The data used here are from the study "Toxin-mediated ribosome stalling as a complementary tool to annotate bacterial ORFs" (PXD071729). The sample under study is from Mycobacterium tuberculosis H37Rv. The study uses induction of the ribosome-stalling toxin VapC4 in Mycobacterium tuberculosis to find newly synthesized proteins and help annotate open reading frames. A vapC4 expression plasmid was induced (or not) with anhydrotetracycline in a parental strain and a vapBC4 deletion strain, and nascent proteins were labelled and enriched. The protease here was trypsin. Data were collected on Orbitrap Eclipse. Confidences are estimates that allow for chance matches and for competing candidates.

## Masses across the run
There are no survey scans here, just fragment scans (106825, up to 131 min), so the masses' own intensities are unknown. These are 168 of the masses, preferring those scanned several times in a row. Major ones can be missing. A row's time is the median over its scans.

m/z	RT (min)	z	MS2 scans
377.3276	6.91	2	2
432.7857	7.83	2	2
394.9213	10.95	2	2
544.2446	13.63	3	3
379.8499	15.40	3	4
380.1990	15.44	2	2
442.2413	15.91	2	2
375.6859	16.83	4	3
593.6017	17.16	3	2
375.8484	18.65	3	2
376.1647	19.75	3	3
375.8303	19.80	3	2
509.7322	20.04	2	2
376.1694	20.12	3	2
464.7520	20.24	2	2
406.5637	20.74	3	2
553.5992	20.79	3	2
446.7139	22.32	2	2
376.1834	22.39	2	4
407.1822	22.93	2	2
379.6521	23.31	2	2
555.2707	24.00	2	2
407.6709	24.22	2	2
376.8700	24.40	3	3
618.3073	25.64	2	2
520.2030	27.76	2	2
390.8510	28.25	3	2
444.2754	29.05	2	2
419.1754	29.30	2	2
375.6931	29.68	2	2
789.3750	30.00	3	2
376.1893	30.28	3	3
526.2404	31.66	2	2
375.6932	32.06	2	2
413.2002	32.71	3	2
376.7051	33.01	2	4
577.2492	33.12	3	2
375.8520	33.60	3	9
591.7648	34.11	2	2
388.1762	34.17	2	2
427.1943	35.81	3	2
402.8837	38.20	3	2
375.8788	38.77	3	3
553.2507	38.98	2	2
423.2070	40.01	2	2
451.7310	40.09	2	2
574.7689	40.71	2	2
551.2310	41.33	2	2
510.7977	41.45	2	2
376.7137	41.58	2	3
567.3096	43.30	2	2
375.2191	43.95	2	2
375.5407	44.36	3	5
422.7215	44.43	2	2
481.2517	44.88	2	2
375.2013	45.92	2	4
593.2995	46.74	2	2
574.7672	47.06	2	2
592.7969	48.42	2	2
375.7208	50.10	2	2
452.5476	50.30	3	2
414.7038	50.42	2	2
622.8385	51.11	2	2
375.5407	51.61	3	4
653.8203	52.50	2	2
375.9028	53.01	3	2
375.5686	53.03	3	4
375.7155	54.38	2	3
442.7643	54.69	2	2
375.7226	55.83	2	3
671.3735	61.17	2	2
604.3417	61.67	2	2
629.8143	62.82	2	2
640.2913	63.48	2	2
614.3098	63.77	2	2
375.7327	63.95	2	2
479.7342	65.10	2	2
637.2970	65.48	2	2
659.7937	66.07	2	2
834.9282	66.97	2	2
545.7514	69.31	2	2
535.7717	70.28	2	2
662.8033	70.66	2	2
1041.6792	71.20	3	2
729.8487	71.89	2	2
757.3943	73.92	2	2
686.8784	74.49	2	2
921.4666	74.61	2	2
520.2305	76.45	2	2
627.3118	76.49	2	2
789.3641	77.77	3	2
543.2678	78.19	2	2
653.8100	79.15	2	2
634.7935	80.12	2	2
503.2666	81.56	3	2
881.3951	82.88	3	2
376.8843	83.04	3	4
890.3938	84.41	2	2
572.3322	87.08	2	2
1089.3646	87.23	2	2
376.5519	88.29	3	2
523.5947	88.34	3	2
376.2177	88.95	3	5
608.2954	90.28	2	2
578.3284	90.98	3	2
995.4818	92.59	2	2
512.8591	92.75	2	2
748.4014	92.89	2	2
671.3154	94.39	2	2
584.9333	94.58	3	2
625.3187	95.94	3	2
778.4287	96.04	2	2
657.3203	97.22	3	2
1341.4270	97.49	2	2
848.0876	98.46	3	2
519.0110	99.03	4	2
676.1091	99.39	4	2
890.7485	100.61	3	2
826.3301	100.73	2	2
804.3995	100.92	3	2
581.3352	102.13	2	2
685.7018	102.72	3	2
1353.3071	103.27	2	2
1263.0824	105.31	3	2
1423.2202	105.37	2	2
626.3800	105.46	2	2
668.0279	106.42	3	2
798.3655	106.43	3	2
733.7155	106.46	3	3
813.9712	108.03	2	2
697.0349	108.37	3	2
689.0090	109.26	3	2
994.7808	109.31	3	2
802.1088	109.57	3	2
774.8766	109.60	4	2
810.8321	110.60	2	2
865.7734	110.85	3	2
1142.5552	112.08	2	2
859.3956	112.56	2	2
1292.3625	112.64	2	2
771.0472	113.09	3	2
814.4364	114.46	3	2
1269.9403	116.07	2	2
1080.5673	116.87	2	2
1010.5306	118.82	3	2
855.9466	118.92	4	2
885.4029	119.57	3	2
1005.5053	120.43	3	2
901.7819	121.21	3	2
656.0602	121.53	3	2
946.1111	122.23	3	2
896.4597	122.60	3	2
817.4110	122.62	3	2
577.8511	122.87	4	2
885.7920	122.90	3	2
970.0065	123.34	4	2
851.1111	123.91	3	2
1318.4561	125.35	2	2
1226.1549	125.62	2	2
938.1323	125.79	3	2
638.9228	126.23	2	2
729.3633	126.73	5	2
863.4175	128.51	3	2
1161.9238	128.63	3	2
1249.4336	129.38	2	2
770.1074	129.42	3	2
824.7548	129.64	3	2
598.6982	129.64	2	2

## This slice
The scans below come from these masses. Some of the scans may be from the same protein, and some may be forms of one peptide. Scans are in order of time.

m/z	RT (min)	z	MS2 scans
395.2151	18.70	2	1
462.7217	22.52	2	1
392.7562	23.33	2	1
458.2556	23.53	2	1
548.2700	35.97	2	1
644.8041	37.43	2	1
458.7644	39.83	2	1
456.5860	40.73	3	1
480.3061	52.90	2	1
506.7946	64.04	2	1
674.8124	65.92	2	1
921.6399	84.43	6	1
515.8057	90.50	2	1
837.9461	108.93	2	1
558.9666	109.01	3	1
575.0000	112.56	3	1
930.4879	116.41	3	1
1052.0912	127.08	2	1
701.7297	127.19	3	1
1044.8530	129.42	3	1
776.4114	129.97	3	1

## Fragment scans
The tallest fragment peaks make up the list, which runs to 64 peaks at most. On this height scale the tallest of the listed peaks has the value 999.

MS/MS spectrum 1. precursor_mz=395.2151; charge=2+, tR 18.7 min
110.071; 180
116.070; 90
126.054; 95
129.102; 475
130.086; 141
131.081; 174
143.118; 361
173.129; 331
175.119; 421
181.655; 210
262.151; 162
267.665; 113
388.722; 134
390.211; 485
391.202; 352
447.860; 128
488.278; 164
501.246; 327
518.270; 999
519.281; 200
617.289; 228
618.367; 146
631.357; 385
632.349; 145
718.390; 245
Top candidate: ASLQQSR
Probability correct: 0.99
Labelled peaks:
| m/z | ion |
|---|---|
| 518.270 | y4 |
| 390.211 | y3 |
| 175.119 | y1 |
| 631.357 | y5 |
| 501.246 | y4-NH3 |
| 718.390 | y6 |
| 131.081 | a2 |
| 262.151 | y2 |

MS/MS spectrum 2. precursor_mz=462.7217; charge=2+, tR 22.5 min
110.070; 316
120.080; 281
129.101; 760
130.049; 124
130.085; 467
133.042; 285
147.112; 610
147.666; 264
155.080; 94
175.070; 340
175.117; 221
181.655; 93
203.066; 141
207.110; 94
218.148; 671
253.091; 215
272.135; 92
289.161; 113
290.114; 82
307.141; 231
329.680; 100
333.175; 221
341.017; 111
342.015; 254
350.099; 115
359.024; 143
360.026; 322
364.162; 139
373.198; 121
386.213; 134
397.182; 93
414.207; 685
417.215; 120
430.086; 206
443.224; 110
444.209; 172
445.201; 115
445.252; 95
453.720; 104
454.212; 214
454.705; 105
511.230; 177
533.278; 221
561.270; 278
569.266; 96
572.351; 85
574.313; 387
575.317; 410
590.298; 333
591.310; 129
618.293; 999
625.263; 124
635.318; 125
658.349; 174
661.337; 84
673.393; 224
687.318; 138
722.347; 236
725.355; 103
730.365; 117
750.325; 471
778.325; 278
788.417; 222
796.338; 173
Top candidate: RGAEFGC[Carbamidomethyl]K
Probability correct: 0.99
Labelled peaks:
| m/z | ion |
|---|---|
| 618.293 | b6 |
| 129.101 | y1-H2O |
| 414.207 | b4 |
| 147.112 | y1 |
| 750.325 | y7-H2O |
| 130.085 | y1-NH3 |
| 590.298 | a6 |
| 133.042 | imm. C(cam) |
| 120.080 | imm. F |
| 561.270 | b5 |
| 778.325 | b7 |
| 307.141 | y2 |
| 533.278 | a5 |
| 511.230 | y4 |
| 364.162 | y3 |
| 386.213 | a4 |
| 397.182 | b4-NH3 |
| 272.135 | b5-H2O²⁺ |
| 290.114 | y2-NH3 |

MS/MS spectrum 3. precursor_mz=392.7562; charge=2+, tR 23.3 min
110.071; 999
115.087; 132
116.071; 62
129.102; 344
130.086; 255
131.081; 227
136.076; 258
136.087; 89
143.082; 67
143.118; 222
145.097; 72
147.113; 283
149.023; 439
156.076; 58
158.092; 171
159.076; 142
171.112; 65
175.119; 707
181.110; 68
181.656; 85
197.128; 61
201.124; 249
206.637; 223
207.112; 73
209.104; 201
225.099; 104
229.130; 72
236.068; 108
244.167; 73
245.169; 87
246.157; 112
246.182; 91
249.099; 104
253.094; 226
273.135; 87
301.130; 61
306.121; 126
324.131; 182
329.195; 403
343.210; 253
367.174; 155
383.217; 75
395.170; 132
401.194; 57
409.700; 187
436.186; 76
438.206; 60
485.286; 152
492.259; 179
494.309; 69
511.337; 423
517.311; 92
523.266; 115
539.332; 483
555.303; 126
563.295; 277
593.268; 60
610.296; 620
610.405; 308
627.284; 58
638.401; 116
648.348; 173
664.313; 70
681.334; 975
Top candidate: RVSPVVK
Probability correct: 0.85
Could also be: other (0.15)
Labelled peaks:
| m/z | ion |
|---|---|
| 539.332 | b5 |
| 511.337 | a5 |
| 129.102 | y1-H2O |
| 610.405 | a6 |
| 147.113 | y1 |
| 130.086 | y1-NH3 |
| 343.210 | b3 |
| 638.401 | b6 |
| 246.182 | y2 |

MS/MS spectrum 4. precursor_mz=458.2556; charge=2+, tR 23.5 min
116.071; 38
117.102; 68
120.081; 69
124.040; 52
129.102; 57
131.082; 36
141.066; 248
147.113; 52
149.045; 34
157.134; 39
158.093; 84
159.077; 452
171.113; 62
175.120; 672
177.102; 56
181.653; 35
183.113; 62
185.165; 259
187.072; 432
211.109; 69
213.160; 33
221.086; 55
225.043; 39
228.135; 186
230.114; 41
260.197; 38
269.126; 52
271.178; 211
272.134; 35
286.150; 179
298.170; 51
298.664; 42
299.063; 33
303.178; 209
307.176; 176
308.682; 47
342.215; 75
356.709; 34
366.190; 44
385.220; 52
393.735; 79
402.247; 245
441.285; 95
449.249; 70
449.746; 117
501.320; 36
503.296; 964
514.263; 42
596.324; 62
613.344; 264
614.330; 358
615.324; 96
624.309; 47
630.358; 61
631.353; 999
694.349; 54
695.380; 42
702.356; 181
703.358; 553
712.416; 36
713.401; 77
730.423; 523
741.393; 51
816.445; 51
Top candidate: EREVLNR
Probability correct: 0.85
Could also be: other (0.15)
Labelled peaks:
| m/z | ion |
|---|---|
| 175.120 | y1 |
| 402.247 | y3 |
| 286.150 | b2 |
| 449.746 | precursor-NH3²⁺ |
| 158.093 | y1-NH3 |
| 393.735 | y6²⁺ |
| 713.401 | a6 |
| 449.249 | precursor-H2O²⁺ |
| 630.358 | y5 |
| 269.126 | b2-NH3 |
| 385.220 | y3-NH3 |
| 741.393 | b6 |
| 514.263 | b4 |
| 501.320 | y4 |
| 272.134 | y2-NH3 |

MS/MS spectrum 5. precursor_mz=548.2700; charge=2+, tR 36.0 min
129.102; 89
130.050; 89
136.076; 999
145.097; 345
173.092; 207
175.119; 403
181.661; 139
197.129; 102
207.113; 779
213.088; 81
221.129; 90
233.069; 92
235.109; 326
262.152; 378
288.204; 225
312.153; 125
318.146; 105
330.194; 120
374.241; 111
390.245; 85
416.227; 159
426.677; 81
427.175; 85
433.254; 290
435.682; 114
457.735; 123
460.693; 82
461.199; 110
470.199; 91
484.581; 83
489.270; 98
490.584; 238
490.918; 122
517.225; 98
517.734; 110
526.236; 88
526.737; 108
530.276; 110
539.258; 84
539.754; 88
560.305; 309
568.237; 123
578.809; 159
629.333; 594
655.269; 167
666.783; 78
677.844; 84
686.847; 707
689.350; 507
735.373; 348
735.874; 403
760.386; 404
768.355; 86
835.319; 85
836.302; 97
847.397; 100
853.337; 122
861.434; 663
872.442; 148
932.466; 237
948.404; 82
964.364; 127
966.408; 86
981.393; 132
Top candidate: YATAEADNIK
Probability correct: 0.99
Labelled peaks:
| m/z | ion |
|---|---|
| 136.076 | imm. Y |
| 207.113 | a2 |
| 861.434 | y8 |
| 689.350 | y6 |
| 760.386 | y7 |
| 235.109 | b2 |
| 560.305 | y5 |
| 932.466 | y9 |
| 457.735 | y9-H2O²⁺ |
| 374.241 | y3 |
| 318.146 | b3-H2O |
| 489.270 | y4 |
| 129.102 | y1-H2O |
| 539.754 | precursor-NH3²⁺ |

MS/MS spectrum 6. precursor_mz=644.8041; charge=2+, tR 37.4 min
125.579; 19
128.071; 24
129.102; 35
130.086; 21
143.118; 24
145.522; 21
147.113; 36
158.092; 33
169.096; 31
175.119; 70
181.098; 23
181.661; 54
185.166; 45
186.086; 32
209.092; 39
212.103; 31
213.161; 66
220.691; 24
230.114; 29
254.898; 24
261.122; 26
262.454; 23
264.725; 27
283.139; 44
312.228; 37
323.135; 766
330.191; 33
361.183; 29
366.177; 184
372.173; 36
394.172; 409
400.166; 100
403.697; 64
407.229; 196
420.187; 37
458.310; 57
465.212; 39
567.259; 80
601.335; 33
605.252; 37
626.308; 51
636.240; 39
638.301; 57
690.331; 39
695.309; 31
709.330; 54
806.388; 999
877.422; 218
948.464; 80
Top candidate: EPNAAPAAC[Carbamidomethyl]PYK
Probability correct: 0.99
Labelled peaks:
| m/z | ion |
|---|---|
| 806.388 | y7 |
| 323.135 | b3-H2O |
| 394.172 | b4-H2O |
| 877.422 | y8 |
| 407.229 | y3 |
| 400.166 | int(PAAC[Carbamidomethyl]) |
| 948.464 | y9 |
| 567.259 | y4 |
| 403.697 | y7²⁺ |
| 638.301 | y5 |
| 709.330 | y6 |
| 283.139 | int(PNA) |
| 465.212 | b5-H2O |
| 209.092 | b2-H2O |
| 147.113 | y1 |
| 129.102 | y1-H2O |
| 158.092 | int(NA-CO) |
| 186.086 | int(NA) |
| 212.103 | int(PN) |
| 169.096 | int(AP) |
| 261.122 | int(PY) |
| 130.086 | y1-NH3 |

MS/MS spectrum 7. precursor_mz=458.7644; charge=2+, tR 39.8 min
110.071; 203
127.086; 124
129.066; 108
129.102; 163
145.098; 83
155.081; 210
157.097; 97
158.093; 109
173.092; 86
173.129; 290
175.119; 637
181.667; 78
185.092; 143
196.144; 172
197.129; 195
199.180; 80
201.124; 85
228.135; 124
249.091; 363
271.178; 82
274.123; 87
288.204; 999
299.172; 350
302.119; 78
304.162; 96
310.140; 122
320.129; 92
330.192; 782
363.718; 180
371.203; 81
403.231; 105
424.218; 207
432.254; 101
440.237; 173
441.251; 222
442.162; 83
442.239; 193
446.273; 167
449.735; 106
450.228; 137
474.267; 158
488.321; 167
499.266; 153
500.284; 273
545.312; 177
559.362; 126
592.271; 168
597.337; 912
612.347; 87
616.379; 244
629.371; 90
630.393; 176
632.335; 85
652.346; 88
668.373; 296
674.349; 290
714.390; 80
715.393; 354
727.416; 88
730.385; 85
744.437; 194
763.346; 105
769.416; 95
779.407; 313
Top candidate: ATQQSLLR
Probability correct: 0.98
Labelled peaks:
| m/z | ion |
|---|---|
| 288.204 | y2 |
| 175.119 | y1 |
| 616.379 | y5 |
| 155.081 | b2-H2O |
| 744.437 | y6 |
| 363.718 | y6-H2O²⁺ |
| 488.321 | y4 |
| 158.093 | y1-NH3 |
| 727.416 | y6-NH3 |
| 173.092 | b2 |
| 145.098 | a2 |
| 271.178 | y2-NH3 |

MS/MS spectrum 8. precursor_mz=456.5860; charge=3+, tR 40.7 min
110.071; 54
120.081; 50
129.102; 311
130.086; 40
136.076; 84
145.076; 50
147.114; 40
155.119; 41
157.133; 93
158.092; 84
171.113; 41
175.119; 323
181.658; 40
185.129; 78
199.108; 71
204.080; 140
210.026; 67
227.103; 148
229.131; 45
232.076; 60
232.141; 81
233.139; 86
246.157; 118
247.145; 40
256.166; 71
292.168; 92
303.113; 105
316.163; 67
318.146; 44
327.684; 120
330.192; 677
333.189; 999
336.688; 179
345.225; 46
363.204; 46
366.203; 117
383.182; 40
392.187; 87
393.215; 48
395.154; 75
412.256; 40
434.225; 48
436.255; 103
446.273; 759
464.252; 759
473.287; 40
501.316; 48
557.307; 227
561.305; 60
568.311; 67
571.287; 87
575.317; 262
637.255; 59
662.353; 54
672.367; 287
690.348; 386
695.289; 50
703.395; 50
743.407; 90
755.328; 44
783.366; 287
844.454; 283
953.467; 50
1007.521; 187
Top candidate: unknown
Some peaks fit a peptide that may have been co-isolated: C[Carbamidomethyl]AAIAVPDHGTEK (3+, m/z 456.89): y1 147.114, b2 232.076, b3 303.113, y4 434.225, y5 571.287, y7 783.366, y9 953.467

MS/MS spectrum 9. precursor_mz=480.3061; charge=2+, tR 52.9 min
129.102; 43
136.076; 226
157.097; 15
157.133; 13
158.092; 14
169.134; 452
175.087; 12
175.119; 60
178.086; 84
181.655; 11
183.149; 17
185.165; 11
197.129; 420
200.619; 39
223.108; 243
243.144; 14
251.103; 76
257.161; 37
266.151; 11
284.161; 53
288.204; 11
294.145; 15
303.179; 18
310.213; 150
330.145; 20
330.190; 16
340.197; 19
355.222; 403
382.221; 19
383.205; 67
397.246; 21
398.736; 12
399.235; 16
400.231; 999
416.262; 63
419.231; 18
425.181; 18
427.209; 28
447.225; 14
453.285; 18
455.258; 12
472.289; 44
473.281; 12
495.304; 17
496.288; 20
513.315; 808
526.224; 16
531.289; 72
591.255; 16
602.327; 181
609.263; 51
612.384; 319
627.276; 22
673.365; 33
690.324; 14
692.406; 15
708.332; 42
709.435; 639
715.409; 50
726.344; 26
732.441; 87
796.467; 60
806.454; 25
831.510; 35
Top candidate: KVFIPVTR
Probability correct: 0.90
Labelled peaks:
| m/z | ion |
|---|---|
| 732.441 | y6 |
| 416.262 | y7²⁺ |
| 175.119 | y1 |
| 715.409 | y6-NH3 |
| 472.289 | y4 |
| 831.510 | y7 |
| 158.092 | y1-NH3 |
| 455.258 | y4-NH3 |
Further peaks fit a co-eluting peptide: YSPVLPAGR (2+, m/z 480.27): b2 251.103, y3 303.179, y4 400.231, b4 447.225, y5 513.315, y6 612.384, y7 709.435, y8 796.467

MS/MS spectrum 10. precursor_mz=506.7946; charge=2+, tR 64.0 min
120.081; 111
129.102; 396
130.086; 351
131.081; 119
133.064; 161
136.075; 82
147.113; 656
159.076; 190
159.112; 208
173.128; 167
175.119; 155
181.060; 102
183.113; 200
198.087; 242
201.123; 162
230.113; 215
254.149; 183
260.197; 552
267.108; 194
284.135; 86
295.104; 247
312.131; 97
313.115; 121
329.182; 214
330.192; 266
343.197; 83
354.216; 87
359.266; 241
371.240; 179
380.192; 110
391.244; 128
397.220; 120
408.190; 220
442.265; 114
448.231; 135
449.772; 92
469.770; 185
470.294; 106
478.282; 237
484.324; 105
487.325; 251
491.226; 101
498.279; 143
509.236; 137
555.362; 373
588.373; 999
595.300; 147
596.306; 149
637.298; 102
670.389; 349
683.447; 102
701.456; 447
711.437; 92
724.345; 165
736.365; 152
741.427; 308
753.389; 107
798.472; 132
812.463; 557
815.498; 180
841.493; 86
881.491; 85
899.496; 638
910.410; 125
Top candidate: ISAADALPVR
Probability correct: 0.99
Labelled peaks:
| m/z | ion |
|---|---|
| 899.496 | y9 |
| 812.463 | y8 |
| 555.362 | y5 |
| 670.389 | y6 |
| 741.427 | y7 |
| 230.113 | int(SAA) |
| 183.113 | b2-H2O |
| 254.149 | b3-H2O |
| 371.240 | y3 |
| 173.128 | a2 |
| 201.123 | b2 |
| 175.119 | y1 |
| 498.279 | precursor-NH3²⁺ |
| 484.324 | y4 |
| 354.216 | y3-NH3 |
| 881.491 | y9-H2O |
| 343.197 | b4 |
Further peaks fit a co-eluting peptide: TGEEFSWR (2+, m/z 506.23): b2 159.076, y3 448.231, y4 595.300, y5 724.345, y7 910.410

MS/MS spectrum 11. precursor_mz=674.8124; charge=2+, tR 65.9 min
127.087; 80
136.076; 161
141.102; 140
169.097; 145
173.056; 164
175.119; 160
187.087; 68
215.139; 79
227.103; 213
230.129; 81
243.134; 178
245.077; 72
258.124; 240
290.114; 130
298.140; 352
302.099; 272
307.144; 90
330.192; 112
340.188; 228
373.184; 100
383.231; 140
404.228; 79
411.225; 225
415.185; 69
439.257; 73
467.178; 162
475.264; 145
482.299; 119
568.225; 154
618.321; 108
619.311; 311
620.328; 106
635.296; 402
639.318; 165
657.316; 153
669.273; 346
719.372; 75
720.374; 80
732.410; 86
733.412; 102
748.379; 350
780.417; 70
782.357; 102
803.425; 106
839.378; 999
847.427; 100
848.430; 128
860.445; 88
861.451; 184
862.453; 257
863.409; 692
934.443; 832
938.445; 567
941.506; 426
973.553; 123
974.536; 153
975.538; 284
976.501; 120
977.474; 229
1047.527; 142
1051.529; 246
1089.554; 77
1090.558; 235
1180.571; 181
Top candidate: GDELADLC[Carbamidomethyl]ASAAR
Probability correct: 0.99
Labelled peaks:
| m/z | ion |
|---|---|
| 934.443 | y9 |
| 863.409 | y8 |
| 635.296 | y6 |
| 748.379 | y7 |
| 302.099 | b3 |
| 173.056 | b2 |
| 175.119 | y1 |
| 475.264 | y5 |
| 1047.527 | y10 |
| 404.228 | y4 |
| 415.185 | b4 |
Further peaks fit a co-eluting peptide: APELVGITTC[Carbamidomethyl]C[Carbamidomethyl]K (2+, m/z 674.83): b2 169.097, b3 298.140, y2 307.144, b4 411.225, y3 467.178, y4 568.225, y5 669.273, y6 782.357, y7 839.378, y8 938.445, y9 1051.529, y10 1180.571

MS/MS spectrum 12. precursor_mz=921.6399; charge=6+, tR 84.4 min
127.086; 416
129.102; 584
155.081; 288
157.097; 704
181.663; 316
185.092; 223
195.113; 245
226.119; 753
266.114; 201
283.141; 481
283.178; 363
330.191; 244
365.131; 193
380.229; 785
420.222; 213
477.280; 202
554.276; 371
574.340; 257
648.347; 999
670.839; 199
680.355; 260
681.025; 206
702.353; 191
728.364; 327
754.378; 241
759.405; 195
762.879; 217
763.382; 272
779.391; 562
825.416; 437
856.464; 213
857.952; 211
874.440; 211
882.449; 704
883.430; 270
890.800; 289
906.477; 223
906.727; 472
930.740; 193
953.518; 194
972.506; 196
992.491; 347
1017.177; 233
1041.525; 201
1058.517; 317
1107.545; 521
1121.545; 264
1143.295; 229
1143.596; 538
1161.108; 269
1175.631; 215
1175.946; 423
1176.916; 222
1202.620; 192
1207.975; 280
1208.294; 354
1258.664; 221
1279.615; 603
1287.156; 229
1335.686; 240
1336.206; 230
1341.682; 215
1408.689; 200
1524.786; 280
Top candidate: none found

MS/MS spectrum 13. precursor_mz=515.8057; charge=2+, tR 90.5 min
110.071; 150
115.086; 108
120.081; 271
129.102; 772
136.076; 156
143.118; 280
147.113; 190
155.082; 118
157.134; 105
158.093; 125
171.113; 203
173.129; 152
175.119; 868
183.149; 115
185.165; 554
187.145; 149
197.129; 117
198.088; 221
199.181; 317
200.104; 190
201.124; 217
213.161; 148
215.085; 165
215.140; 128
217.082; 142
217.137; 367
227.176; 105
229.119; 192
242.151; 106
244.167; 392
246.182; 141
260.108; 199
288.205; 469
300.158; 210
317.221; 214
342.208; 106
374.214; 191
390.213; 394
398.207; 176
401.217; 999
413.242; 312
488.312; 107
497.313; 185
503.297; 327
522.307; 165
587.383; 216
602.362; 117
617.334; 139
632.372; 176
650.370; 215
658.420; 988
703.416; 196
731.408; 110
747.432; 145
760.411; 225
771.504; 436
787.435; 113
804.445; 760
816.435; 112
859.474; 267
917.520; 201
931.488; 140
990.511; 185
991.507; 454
Top candidate: GAMIAVELVK
Probability correct: 0.90
Could also be: ILGPQFLSR (0.05)
The evidence is split between these peptides.
Labelled peaks, assuming the first:
| m/z | ion |
|---|---|
| 658.420 | y6 |
| 129.102 | y1-H2O |
| 771.504 | y7 |
| 587.383 | y5 |
| 260.108 | b3 |
| 147.113 | y1 |
| 246.182 | y2 |
| 488.312 | y4 |

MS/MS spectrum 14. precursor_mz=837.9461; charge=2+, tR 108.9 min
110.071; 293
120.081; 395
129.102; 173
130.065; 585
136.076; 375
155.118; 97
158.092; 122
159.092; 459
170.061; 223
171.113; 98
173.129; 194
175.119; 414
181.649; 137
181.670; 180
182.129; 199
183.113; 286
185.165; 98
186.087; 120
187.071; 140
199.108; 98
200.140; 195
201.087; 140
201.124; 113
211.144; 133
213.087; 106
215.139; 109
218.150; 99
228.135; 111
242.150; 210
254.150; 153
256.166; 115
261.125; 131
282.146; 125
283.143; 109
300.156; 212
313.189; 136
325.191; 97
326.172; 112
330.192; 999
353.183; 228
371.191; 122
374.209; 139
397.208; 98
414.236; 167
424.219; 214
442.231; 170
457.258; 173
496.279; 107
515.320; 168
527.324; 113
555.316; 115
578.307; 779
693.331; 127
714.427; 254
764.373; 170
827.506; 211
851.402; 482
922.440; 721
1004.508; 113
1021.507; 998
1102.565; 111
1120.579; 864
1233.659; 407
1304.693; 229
Top candidate: EGLAALVVASADGQAFR
Probability correct: 0.99
Labelled peaks:
| m/z | ion |
|---|---|
| 1021.507 | y10 |
| 1120.579 | y11 |
| 578.307 | y5 |
| 922.440 | y9 |
| 851.402 | y8 |
| 175.119 | y1 |
| 1233.659 | y12 |
| 120.081 | imm. F |
| 1304.693 | y13 |
| 353.183 | b4-H2O |
| 424.219 | b5-H2O |
| 300.156 | b3 |
| 242.150 | int(GLA) |
| 442.231 | b5 |
| 764.373 | y7 |
| 414.236 | a5 |
| 187.071 | b2 |
| 313.189 | int(GLAA) |
| 693.331 | y6 |
| 282.146 | b3-H2O |
| 371.191 | b4 |
| 158.092 | y1-NH3 |
| 186.087 | int(GQ) |
| 555.316 | b6 |
| 256.166 | int(LAA) |
| 1102.565 | y11-H2O |
| 171.113 | int(GL) |

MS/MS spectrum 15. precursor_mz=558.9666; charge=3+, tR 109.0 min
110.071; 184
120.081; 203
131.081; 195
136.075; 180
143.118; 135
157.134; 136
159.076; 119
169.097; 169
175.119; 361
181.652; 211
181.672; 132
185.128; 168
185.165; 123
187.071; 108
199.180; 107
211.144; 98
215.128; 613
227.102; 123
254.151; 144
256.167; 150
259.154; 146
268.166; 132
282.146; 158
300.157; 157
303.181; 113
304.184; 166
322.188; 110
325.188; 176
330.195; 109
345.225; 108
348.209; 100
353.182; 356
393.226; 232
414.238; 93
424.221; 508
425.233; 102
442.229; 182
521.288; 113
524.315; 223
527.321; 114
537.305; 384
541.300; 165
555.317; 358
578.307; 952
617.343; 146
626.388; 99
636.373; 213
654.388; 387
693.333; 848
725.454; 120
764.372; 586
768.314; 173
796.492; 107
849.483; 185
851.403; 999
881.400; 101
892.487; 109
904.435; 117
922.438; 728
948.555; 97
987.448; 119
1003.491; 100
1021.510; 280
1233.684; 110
The same neutral mass as scan 14, at another charge and at about the same time. The peaks in common include scan 14's b6, y1, y5, y6, y7, y8, y9 and y10.
Top candidate: EGLAALVVASADGQAFR
Probability correct: 0.99
Labelled peaks:
| m/z | ion |
|---|---|
| 851.403 | y8 |
| 578.307 | y5 |
| 693.333 | y6 |
| 922.438 | y9 |
| 764.372 | y7 |
| 424.221 | b5-H2O |
| 654.388 | b7 |
| 537.305 | b6-H2O |
| 175.119 | y1 |
| 555.317 | b6 |
| 353.182 | b4-H2O |
| 1021.510 | y10 |
| 393.226 | y3 |
| 636.373 | b7-H2O |
| 120.081 | imm. F |
| 442.229 | b5 |
| 185.128 | int(LA) |
| 282.146 | b3-H2O |
| 300.157 | b3 |
| 256.167 | int(LAA) |
| 617.343 | y12²⁺ |
| 157.134 | int(LA-CO) |
| 159.076 | a2 |
| 904.435 | y9-H2O |
| 527.321 | a6 |
| 521.288 | y4 |
| 322.188 | y2 |
| 187.071 | b2 |
| 1003.491 | y10-H2O |
| 626.388 | a7 |
| 414.238 | a5 |

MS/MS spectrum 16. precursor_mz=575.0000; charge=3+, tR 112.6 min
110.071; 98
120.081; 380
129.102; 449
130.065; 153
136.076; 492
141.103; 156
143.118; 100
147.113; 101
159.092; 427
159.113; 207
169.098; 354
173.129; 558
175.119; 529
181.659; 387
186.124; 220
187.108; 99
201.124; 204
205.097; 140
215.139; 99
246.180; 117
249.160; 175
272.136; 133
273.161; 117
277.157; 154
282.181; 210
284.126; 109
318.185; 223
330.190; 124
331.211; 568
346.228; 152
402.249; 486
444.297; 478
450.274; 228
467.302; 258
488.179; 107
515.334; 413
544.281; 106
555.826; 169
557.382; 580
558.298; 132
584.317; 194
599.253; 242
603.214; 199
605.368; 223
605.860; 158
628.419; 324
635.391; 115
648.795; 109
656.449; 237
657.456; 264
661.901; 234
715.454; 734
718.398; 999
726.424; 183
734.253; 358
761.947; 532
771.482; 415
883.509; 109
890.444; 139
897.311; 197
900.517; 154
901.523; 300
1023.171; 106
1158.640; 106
Top candidate: TVAELVAIAEGIGRPAR
Probability correct: 0.90
Labelled peaks:
| m/z | ion |
|---|---|
| 173.129 | a2 |
| 761.947 | y15²⁺ |
| 175.119 | y1 |
| 661.901 | y13²⁺ |
| 605.368 | y12²⁺ |
| 201.124 | b2 |
| 726.424 | y7 |
| 555.826 | y11²⁺ |
Further peaks fit a co-eluting peptide: GKPAIPAWEDVLLGVR (3+, m/z 574.33): b2 186.124, y3 331.211, y4 444.297, b5 467.302, y5 557.382, b7 635.391, y6 656.449, y8 900.517

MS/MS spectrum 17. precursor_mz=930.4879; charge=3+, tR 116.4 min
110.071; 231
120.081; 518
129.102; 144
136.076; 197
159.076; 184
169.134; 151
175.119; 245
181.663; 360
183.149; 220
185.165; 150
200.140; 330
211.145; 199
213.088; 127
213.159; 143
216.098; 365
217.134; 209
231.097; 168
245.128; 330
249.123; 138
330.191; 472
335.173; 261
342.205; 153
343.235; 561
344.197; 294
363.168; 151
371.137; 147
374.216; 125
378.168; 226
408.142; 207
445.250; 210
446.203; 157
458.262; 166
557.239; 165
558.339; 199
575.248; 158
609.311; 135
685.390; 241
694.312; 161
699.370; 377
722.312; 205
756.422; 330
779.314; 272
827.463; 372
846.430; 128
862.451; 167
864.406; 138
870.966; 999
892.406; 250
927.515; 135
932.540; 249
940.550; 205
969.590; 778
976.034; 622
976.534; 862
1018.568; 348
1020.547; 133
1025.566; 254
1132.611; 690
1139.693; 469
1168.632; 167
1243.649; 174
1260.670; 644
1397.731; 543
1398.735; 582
Top candidate: TGGFTEFVPLPFVHQNSPLYLAGAAR
Probability correct: 0.99
Labelled peaks:
| m/z | ion |
|---|---|
| 870.966 | y16²⁺ |
| 976.534 | y18²⁺ iso1 |
| 1132.611 | y11 |
| 1260.670 | y12 |
| 976.034 | y18²⁺ |
| 1398.735 | y13 iso1 |
| 1397.731 | y13 |
| 120.081 | imm. F |
| 699.370 | y13²⁺ |
| 216.098 | b3 |
| 1018.568 | y10 |
| 245.128 | int(PF) |
| 344.197 | int(FVP) |
| 335.173 | a4 |
| 1025.566 | y19²⁺ |
| 175.119 | y1 |
| 110.071 | imm. H |
| 378.168 | int(FTE) |
| 183.149 | int(PL-CO) |
| 445.250 | y5 |
| 217.134 | int(PF-CO) |
| 722.312 | b7-H2O |
| 558.339 | y6 |
| 211.145 | int(PL) |
| 136.076 | imm. Y |
| 159.076 | b2 |
| 1243.649 | y12-NH3 |
| 231.097 | int(TE) |
| 862.451 | y16-NH3²⁺ |
| 575.248 | b6-H2O |
| 446.203 | b5-H2O |
| 363.168 | b4 |
| 249.123 | int(FT) |
| 609.311 | int(PFVHQ) |
| 927.515 | y17²⁺ |
| 213.088 | int(TE-H2O) |
| 374.216 | y4 |

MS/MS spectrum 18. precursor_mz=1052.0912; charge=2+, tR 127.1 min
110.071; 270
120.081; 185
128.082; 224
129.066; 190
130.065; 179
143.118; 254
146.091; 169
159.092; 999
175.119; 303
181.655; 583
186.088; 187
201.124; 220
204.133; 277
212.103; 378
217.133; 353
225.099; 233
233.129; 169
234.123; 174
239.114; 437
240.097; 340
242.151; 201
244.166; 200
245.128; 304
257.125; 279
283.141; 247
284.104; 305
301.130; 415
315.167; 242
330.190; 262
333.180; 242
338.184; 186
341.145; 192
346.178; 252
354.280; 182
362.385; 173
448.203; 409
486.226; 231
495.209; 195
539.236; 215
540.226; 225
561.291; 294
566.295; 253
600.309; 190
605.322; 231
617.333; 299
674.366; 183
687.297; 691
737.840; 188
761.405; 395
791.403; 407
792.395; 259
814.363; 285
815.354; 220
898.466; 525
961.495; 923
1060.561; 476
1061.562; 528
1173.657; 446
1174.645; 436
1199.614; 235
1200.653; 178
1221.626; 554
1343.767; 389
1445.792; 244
Top candidate: LSIPFTTGLLVGIGETLSER
Probability correct: 0.90
Labelled peaks:
| m/z | ion |
|---|---|
| 961.495 | y9 |
| 1061.562 | y10 iso1 |
| 1060.561 | y10 |
| 1173.657 | y11 |
| 791.403 | y7 |
| 1343.767 | y13 |
| 175.119 | y1 |
| 605.322 | y5 |
| 201.124 | b2 |
| 120.081 | imm. F |

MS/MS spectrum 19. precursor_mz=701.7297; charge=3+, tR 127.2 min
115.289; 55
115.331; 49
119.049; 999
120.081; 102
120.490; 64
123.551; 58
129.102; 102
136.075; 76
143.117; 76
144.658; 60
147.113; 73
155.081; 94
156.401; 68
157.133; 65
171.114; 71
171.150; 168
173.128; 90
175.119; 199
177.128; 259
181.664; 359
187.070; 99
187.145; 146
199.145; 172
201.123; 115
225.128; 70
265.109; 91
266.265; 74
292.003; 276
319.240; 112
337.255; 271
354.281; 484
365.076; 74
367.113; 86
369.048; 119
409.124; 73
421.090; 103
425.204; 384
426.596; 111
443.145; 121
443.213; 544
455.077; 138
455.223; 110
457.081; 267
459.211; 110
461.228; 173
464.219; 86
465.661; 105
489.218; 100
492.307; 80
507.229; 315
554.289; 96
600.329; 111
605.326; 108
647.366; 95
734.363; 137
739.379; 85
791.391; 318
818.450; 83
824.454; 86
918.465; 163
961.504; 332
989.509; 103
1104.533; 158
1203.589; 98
Same neutral mass as scan 18, at another charge and at about the same time. Shared peaks include scan 18's b2, y1, y5, y7 and y9.
Top candidate: LSIPFTTGLLVGIGETLSER
Probability correct: 0.90
Labelled peaks:
| m/z | ion |
|---|---|
| 961.504 | y9 |
| 791.391 | y7 |
| 175.119 | y1 |
| 734.363 | y6 |
| 201.123 | b2 |
| 605.326 | y5 |
| 120.081 | imm. F |
| 173.128 | a2 |

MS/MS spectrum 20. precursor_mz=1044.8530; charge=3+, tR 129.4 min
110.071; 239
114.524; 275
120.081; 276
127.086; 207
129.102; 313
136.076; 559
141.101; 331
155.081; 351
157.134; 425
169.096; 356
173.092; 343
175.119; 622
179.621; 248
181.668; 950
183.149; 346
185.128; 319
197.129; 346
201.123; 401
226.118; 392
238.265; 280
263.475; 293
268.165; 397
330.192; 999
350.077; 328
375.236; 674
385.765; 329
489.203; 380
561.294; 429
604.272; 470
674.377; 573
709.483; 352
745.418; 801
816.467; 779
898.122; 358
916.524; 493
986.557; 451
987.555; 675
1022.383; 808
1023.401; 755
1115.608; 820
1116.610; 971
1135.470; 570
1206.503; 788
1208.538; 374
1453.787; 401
Top candidate: APAGC[Carbamidomethyl]TDGEYLALATADGPALEAVAALADSLR isolated at M+2
Probability correct: 0.90
Labelled peaks:
| m/z | ion |
|---|---|
| 1116.610 | y11 iso1 |
| 1115.608 | y11 |
| 1022.383 | b10 |
| 745.418 | y7 |
| 1206.503 | b12 |
| 816.467 | y8 |
| 987.555 | y10 iso1 |
| 375.236 | y3 |
| 175.119 | y1 |
| 674.377 | y6 |
| 1135.470 | b11 |
| 136.076 | imm. Y |
| 986.557 | y10 |
| 561.294 | y5 |
| 157.134 | int(LA-CO) |
| 201.123 | int(SL) |
| 1453.787 | y15 |
| 226.118 | int(PAG) |
| 169.096 | b2 |
| 155.081 | int(GP) |
| 173.092 | int(AT) |
| 141.101 | a2 |
| 185.128 | int(LA) |
| 127.086 | int(GP-CO) |

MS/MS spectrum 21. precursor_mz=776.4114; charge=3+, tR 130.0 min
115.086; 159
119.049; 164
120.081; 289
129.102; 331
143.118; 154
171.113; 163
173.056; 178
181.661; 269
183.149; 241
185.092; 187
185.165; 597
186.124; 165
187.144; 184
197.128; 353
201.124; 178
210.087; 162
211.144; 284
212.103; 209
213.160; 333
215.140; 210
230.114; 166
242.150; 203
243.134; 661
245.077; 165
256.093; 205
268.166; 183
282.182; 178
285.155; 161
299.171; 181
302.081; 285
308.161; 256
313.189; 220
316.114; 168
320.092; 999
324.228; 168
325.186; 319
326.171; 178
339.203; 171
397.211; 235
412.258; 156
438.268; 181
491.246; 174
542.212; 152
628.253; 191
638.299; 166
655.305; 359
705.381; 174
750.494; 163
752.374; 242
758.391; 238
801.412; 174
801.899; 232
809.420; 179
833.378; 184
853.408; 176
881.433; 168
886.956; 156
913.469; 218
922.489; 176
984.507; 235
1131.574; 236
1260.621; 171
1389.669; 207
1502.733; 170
Top candidate: QTIAAAAVVLEEFAHALTTGADK
Probability correct: 0.90
Labelled peaks:
| m/z | ion |
|---|---|
| 129.102 | y1-H2O |
| 325.186 | b3-H2O |
| 120.081 | imm. F |
| 758.391 | y8-H2O |
| 1131.574 | y11 |
| 397.211 | b4-NH3 |
| 984.507 | y10 |
| 313.189 | int(AAAV) |
| 913.469 | y9 |
| 212.103 | b2-H2O |
| 1389.669 | y13 |
| 242.150 | int(AAV) |
| 326.171 | b3-NH3 |
| 491.246 | y5 |
| 801.412 | y15²⁺ |
| 705.381 | y7 |
| 1260.621 | y12 |
| 1502.733 | y14 |
| 230.114 | b2 |
| 285.155 | int(AAAA) |

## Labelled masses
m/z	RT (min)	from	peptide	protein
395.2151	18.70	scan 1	ASLQQSR	gabT
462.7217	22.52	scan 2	RGAEFGC[Carbamidomethyl]K	fbiC
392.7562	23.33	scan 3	RVSPVVK	eccD1
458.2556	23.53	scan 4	EREVLNR	-
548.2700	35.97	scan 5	YATAEADNIK	PE25
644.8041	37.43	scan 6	EPNAAPAAC[Carbamidomethyl]PYK	dacB1
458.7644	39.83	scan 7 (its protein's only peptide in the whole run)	ATQQSLLR	vapC41 (rests on one peptide)
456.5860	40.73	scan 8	unknown	-
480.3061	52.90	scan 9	KVFIPVTR	fbiC
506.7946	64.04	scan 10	ISAADALPVR	dacB1
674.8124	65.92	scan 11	GDELADLC[Carbamidomethyl]ASAAR	fbiC
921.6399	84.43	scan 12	unknown	-
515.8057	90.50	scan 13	GAMIAVELVK	gabT
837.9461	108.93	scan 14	EGLAALVVASADGQAFR	NYN domain-containing protein (P96389)
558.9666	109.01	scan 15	EGLAALVVASADGQAFR	NYN domain-containing protein (P96389)
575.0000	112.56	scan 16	TVAELVAIAEGIGRPAR	fbiC
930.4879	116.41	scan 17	TGGFTEFVPLPFVHQNSPLYLAGAAR	fbiC
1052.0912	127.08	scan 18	LSIPFTTGLLVGIGETLSER	fbiC
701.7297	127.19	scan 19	LSIPFTTGLLVGIGETLSER	fbiC
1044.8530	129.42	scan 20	APAGC[Carbamidomethyl]TDGEYLALATADGPALEAVAALADSLR isolated at M+2	fbiC
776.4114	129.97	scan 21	QTIAAAAVVLEEFAHALTTGADK	PE25

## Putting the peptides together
- Scans 1 and 13: 2 peptides of 4-aminobutyrate aminotransferase (gabT, P9WQ79). These scans cover residues 2-8 and 378-387 of its 449 residues.
- Scans 2, 9, 11, 16, 17, 18, 19 and 20: 7 peptides of FO synthase (fbiC, P9WP77). These scans cover residues 52-64, 89-96, 134-141, 251-270, 505-536, 733-758 and 829-845 of its 856 residues.
- Scans 5 and 21: 2 peptides of PE-PGRS family protein PE25 (PE25, I6X486). These scans cover residues 64-96 of its 99 residues.
- Scans 6 and 10: 2 peptides of D-alanyl-D-alanine carboxypeptidase DacB1 (dacB1, O53380). These scans cover residues 29-40 and 369-378 of its 405 residues.